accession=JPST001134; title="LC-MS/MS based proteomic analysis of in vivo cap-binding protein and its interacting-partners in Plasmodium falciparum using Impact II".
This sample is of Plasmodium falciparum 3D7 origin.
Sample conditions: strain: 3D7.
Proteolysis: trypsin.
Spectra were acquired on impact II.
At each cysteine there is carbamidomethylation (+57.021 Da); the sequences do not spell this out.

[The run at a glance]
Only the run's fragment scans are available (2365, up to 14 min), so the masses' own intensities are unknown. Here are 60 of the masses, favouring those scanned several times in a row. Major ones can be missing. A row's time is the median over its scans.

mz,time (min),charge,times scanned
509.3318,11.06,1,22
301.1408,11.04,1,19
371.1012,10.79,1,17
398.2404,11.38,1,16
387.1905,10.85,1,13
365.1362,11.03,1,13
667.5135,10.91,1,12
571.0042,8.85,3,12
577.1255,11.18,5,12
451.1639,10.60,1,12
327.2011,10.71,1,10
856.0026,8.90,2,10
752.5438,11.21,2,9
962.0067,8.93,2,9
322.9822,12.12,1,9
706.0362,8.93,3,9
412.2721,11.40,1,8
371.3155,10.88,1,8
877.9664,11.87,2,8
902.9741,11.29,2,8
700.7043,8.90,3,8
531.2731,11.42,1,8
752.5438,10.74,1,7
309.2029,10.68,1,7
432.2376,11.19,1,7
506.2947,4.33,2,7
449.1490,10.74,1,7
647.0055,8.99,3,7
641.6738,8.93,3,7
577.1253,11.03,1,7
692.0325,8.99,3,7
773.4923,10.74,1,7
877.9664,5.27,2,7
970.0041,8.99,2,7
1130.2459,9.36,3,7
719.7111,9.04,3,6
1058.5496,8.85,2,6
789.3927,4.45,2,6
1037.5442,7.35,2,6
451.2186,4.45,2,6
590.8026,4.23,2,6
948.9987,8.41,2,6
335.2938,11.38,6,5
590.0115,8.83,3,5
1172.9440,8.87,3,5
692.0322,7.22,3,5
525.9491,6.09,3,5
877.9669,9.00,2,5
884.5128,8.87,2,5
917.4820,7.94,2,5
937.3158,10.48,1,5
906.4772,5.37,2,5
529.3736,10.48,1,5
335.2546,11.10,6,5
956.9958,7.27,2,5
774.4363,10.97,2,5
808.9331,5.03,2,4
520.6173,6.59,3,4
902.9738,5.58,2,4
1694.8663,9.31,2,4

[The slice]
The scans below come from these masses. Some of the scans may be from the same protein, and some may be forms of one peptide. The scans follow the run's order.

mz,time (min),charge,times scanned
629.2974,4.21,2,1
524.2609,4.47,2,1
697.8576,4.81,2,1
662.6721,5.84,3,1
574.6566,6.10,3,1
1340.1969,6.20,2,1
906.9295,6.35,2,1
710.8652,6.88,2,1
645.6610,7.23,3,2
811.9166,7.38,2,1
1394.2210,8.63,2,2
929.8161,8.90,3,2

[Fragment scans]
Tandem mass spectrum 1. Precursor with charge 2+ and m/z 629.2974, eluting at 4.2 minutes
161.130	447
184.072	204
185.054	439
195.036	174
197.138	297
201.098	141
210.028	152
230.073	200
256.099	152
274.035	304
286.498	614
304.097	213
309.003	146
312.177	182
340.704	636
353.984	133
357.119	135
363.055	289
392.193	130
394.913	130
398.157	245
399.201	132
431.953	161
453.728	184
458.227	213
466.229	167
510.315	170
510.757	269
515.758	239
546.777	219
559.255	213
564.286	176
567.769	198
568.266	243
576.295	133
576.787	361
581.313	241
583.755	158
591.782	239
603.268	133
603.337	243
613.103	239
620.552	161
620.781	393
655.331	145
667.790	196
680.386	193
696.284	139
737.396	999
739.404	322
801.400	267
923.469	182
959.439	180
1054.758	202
Labelled peaks: none made
Sequences that fit: unknown

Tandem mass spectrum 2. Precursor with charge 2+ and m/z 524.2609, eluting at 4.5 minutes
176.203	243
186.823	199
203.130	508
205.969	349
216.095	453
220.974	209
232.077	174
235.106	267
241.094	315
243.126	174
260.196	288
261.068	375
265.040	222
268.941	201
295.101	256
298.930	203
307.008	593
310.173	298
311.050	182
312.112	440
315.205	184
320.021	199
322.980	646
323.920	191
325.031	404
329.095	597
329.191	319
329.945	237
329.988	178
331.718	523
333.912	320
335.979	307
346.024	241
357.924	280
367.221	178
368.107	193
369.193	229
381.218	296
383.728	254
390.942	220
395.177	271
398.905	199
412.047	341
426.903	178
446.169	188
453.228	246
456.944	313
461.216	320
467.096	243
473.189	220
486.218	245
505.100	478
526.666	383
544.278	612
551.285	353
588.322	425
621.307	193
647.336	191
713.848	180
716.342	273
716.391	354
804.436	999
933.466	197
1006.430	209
Labelled peaks: 804.436: y6 | 544.278: y4 | 216.095: a2 | 310.173: y2 | 381.218: y3 | 933.466: y7
Sequences that fit:
#1 NEFLYAYK	likely

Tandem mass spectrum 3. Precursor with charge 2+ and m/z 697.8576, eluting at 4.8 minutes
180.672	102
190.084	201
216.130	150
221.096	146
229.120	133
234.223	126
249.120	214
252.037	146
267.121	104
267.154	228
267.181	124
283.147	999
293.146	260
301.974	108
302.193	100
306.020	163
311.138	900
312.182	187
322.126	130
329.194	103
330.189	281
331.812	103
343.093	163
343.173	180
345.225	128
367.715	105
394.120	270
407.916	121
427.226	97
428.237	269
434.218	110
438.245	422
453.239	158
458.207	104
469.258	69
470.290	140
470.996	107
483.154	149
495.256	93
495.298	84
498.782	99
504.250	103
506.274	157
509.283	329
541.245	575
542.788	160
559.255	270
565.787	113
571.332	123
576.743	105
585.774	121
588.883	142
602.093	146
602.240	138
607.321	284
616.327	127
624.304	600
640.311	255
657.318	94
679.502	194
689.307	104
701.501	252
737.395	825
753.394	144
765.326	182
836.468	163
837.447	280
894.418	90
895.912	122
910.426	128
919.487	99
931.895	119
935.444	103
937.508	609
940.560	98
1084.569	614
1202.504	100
Labelled peaks: 283.147: a2 | 311.138: b2 | 737.395: y7 | 1084.569: y10 | 937.508: y9 | 624.304: y6 | 541.245: b4-H2O | 438.245: y4 | 509.283: y5 | 607.321: y11-H2O(2+) | 559.255: b4 | 640.311: b5-H2O | 836.468: y8 | 542.788: y10(2+) | 753.394: b6-H2O | 616.327: y11(2+) | 458.207: b3 | 919.487: y9-H2O | 495.256: int FFTV | 469.258: y9(2+)
Sequences that fit:
#1 YFFTVIDAPGHK	near certain

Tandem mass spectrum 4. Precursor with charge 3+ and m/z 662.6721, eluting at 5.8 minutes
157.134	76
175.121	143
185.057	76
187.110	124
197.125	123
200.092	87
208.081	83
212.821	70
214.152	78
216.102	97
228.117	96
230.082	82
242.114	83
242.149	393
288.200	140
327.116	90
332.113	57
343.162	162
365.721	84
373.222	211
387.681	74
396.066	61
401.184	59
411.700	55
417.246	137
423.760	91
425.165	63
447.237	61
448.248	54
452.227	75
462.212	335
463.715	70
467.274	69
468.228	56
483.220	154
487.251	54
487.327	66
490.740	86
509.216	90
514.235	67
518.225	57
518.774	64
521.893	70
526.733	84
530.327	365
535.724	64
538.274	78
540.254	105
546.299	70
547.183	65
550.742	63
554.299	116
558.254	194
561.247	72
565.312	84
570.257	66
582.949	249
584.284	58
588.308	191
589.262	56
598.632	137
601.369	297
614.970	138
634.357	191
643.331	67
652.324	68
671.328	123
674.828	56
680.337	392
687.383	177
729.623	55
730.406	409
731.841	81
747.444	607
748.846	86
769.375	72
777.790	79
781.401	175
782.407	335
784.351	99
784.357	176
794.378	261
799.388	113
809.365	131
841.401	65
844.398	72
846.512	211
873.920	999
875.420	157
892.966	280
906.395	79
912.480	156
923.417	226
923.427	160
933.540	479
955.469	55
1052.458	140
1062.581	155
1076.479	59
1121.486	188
Labelled peaks: 747.444: y6 | 933.540: y8 | 730.406: y6-NH3 | 680.337: b6 | 462.212: b8(2+) | 794.378: b7 | 923.417: b8 | 846.512: y7 | 634.357: y5 | 1121.486: b10-H2O | 343.162: int IDN | 1062.581: y9 | 1052.458: b9 | 423.760: y7(2+) | 565.312: b5 | 526.733: b9(2+) | 906.395: b8-NH3 | 452.227: b4 | 561.247: b10-H2O(2+) | 467.274: y8(2+) | 487.327: y4 | 570.257: b10(2+) | 518.225: b9-NH3(2+)
Sequences that fit:
#1 HINSIDNEESVIM(ox)NILK picked at isotope +1	near certain

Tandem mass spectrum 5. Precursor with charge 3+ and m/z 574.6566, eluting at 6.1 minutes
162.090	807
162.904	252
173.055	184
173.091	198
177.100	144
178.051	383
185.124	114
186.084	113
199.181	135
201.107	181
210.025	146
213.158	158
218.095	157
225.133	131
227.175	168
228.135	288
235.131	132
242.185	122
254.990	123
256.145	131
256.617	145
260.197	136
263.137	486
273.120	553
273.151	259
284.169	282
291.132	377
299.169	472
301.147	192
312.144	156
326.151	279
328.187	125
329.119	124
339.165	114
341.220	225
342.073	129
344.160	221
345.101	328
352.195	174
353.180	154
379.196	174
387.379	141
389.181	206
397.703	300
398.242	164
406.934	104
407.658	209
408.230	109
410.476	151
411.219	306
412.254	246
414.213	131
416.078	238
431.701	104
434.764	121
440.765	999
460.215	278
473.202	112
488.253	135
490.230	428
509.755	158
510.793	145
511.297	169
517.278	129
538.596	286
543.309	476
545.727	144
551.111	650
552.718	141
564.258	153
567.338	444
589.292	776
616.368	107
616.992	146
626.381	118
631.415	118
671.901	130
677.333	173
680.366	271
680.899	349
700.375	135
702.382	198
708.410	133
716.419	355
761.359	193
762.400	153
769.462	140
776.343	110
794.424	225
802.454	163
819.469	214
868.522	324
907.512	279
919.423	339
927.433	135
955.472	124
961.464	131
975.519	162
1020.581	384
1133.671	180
Labelled peaks: 162.090: a1 | 589.292: b5 | 273.120: b2-H2O | 263.137: a2 | 543.309: y5 | 299.169: int AQV | 567.338: y10(2+) | 490.230: b4 | 1020.581: y9 | 291.132: b2 | 716.419: y13(2+) | 680.899: y12(2+) | 907.512: y8 | 680.366: y6 | 412.254: int AQVI | 341.220: int QVI | 794.424: y7 | 344.160: b3-H2O | 702.382: b6 | 1133.671: y10 | 511.297: y9(2+) iso1 | 510.793: y9(2+) | 260.197: y2 | 671.901: y12-H2O(2+) | 242.185: y2-H2O | 473.202: b4-NH3
Sequences that fit:
#1 (ac)-FTAQVIILNHPGEIK	likely

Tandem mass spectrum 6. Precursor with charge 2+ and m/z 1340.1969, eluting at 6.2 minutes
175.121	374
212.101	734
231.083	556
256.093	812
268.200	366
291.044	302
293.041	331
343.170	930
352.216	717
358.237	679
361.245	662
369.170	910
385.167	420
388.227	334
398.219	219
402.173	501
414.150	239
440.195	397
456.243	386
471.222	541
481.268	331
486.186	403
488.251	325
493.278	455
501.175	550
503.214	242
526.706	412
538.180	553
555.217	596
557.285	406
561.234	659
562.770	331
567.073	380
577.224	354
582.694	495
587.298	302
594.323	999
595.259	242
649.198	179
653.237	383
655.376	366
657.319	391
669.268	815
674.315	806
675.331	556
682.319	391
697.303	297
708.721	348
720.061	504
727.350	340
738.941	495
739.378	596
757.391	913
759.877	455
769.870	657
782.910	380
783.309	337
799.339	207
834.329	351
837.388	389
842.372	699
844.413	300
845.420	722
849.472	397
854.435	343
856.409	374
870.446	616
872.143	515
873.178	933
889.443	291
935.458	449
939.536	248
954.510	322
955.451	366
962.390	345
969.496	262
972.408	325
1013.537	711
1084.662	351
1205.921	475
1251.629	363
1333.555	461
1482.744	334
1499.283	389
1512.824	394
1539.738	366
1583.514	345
Labelled peaks: 594.323: b5 | 757.391: b6 | 739.378: b6-H2O | 675.331: b12-NH3(2+) | 493.278: b4 | 175.121: y1 | 854.435: b7 | 939.536: y9
Sequences that fit:
#1 EIIHTYPNTPISICTPNNVIGGLR	likely

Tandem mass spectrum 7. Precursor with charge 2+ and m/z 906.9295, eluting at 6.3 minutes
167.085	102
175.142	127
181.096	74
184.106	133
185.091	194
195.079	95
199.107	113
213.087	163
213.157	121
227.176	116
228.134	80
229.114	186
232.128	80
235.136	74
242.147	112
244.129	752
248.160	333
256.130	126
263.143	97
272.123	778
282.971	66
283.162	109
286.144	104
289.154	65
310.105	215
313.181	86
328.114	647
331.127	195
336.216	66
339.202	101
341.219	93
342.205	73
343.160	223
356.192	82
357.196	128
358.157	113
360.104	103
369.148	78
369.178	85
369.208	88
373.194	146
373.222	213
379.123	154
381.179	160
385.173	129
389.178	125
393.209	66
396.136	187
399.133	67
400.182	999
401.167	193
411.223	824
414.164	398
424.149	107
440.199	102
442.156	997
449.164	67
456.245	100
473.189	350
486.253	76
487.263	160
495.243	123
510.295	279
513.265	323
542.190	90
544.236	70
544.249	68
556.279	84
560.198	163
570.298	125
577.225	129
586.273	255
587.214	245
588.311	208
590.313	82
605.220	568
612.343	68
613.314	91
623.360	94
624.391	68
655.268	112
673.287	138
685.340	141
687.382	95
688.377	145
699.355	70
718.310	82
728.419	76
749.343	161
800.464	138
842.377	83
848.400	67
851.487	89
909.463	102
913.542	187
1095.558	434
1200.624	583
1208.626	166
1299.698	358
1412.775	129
Labelled peaks: 442.156: b4 | 411.223: y3 | 328.114: b3 | 605.220: b5 | 1095.558: y9 | 414.164: a4 | 473.189: int IDED | 248.160: y2 | 510.295: y4 | 587.214: b5-H2O | 310.105: b3-H2O | 185.091: a2 | 1208.626: y10 | 213.087: b2 | 577.225: a5 | 424.149: b4-H2O | 360.104: int DED | 195.079: b2-H2O | 851.487: y7 | 718.310: b6 | 393.209: y3-H2O
Sequences that fit:
#1 (+26)-EGDNYIDEDLLVYTK	very likely

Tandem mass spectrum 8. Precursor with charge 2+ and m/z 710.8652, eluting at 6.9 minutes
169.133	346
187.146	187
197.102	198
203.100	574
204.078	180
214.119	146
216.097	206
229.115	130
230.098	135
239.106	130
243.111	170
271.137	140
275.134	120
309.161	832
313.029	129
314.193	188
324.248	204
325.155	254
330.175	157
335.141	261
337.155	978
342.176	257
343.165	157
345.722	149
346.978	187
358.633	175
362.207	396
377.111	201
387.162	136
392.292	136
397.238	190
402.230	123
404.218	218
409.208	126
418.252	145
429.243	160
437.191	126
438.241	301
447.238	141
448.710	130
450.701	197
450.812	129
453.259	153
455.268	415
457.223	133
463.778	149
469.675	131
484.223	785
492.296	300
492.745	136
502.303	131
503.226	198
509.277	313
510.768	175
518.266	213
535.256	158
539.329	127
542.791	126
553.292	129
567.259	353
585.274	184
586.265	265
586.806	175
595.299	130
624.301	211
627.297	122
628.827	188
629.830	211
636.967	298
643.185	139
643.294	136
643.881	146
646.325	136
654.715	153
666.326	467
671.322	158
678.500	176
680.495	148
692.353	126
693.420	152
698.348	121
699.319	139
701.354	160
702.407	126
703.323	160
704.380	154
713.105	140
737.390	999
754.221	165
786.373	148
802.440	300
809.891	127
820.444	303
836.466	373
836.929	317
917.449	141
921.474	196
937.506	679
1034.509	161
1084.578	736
Relative to scan 3, the neutral mass is about 26.02 Da heavier. Recurring here: that scan's y4, y5, y6, y7, y8, y9, y10 and y10(2+). Moved by the same mass: scan 3's b2 to 337.155, b3 to 484.223, b4 to 585.274.
Labelled peaks: 737.390: y7 | 337.155: b2 | 309.161: a2 | 484.223: b3 | 1084.578: y10 | 937.506: y9 | 666.326: b5-H2O | 836.466: y8 | 567.259: b4-H2O | 509.277: y5 | 438.241: y4 | 624.301: y6 | 585.274: b4 | 542.791: y10(2+)
Sequences that fit:
#1 (+26)-YFFTVIDAPGHK	very likely

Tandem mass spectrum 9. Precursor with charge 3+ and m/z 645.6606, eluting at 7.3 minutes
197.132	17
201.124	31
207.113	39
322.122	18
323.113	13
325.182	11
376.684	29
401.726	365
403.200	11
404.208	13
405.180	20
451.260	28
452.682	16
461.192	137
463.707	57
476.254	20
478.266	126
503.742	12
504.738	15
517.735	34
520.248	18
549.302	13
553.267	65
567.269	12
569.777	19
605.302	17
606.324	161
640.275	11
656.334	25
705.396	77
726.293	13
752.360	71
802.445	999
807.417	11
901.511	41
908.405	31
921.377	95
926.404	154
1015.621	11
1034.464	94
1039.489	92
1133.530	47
Labelled peaks: none made
Sequences that fit: unknown

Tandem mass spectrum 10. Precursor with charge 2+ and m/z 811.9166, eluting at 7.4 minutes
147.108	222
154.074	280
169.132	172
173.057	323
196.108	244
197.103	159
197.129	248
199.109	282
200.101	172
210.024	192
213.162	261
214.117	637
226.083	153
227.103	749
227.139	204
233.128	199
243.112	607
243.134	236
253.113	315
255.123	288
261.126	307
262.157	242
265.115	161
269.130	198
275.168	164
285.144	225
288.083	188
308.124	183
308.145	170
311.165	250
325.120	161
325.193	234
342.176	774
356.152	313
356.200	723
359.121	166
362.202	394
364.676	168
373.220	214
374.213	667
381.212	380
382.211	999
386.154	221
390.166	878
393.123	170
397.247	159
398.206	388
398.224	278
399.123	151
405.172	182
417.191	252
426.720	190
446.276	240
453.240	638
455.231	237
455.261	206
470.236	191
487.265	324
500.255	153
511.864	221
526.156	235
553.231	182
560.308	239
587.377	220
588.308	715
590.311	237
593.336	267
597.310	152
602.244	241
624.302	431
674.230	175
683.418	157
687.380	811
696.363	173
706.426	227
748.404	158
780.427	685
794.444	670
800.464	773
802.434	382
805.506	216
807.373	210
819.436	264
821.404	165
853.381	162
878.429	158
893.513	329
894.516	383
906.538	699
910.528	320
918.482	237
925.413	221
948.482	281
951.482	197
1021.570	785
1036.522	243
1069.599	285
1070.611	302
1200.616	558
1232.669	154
Labelled peaks: 390.166: b3 | 906.538: y8 | 243.112: b2-H2O | 261.126: b2 | 1070.611: y9 iso1 | 1069.599: y9 | 593.336: y5 | 446.276: y4 | 706.426: y6 | 805.506: y7 | 233.128: a2 | 553.231: b4 | 1232.669: y10
Sequences that fit:
#1 YPEYYTVLFALSR picked at isotope +1	very likely

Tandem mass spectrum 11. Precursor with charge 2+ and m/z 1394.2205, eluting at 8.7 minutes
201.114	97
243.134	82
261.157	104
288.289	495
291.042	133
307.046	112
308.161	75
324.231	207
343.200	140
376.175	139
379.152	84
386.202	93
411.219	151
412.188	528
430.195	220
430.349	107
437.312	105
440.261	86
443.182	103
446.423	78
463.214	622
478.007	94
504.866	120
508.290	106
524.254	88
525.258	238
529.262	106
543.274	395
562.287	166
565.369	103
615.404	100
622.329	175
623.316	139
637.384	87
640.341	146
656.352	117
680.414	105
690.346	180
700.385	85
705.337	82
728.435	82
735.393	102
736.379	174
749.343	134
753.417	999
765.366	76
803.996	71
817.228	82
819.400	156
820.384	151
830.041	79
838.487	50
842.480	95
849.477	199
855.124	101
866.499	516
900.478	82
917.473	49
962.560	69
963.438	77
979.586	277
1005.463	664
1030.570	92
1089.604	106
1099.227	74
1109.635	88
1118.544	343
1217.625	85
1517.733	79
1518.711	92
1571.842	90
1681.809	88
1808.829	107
Labelled peaks: 753.417: b7 | 1005.463: y8 | 463.214: y4 | 866.499: b8 | 543.274: b5 | 1118.544: y9 | 979.586: b9 | 525.258: b5-H2O | 430.195: int DLSN | 324.231: int PLL | 849.477: b8-NH3 | 690.346: y6 | 622.329: b6-H2O | 736.379: b7-NH3 | 562.287: y5 | 819.400: y7 | 411.219: b4-H2O | 640.341: b6 | 376.175: y3 | 1808.829: y14 | 437.312: int PLLL | 261.157: y2 | 565.369: int PLLLQ | 735.393: b7-H2O | 1217.625: y10 | 728.435: int PLLLQY | 1517.733: y12 | 962.560: b9-NH3
Sequences that fit:
#1 IDLSNPLLLQYNWVIWEQVSDNK	near certain

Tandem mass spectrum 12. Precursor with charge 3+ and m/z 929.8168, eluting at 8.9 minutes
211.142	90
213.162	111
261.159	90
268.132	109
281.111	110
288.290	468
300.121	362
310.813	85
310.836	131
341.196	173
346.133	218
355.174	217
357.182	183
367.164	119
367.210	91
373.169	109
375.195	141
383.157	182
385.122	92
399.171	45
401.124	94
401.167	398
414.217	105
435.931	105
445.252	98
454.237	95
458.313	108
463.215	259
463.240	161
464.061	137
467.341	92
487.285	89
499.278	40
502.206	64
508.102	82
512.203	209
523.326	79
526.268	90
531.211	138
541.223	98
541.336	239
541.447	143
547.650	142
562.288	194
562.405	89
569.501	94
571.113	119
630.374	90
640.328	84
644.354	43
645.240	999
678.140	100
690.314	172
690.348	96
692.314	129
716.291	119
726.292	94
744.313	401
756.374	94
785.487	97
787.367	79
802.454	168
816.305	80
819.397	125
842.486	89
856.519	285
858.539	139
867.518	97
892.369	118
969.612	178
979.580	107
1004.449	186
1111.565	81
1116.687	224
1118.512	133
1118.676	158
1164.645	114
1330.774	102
The same neutral mass as scan 11, in a different charge state and at about the same time. The peaks in common include that scan's b6, b9, y2, y4, y5, y6 and y7.
Labelled peaks: 463.215: y4 | 562.288: y5 | 819.397: y7 | 979.580: b9 | 690.348: y6 | 261.159: y2 | 640.328: b6
Sequences that fit:
#1 IDLSNPLLLQYNWVIWEQVSDNK	very likely

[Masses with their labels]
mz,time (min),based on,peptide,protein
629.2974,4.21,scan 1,unlabelled,-
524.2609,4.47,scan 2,NEFLYAYK (uncertain),"GYF domain-containing protein (C6KSP3), if the peptide is right"
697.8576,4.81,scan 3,YFFTVIDAPGHK,Elongation factor 1-alpha (Q8I0P6)
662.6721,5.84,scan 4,HINSIDNEESVIM(ox)NILK picked at isotope +1,Citrate synthase (Q8I6U7)
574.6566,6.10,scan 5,(ac)-FTAQVIILNHPGEIK (uncertain),"Elongation factor 1-alpha (Q8I0P6), if the peptide is right"
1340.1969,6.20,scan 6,EIIHTYPNTPISICTPNNVIGGLR (uncertain),"Citrate synthase (Q8I6U7), if the peptide is right"
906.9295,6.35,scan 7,(+26)-EGDNYIDEDLLVYTK,GYF domain-containing protein (C6KSP3)
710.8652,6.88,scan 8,(+26)-YFFTVIDAPGHK,Elongation factor 1-alpha (Q8I0P6)
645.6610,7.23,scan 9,unlabelled,-
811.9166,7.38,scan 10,YPEYYTVLFALSR picked at isotope +1,Citrate synthase (Q8I6U7)
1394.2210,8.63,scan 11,IDLSNPLLLQYNWVIWEQVSDNK,Eukaryotic translation initiation factor 4E (O97266)
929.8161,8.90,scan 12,IDLSNPLLLQYNWVIWEQVSDNK,Eukaryotic translation initiation factor 4E (O97266)

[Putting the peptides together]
- Scans 4 and 10: 2 peptides of Citrate synthase (PF3D7_1022500, Q8I6U7). These scans cover residues 102-118 and 507-519 of its 563 residues. Scan 6 may belong here too.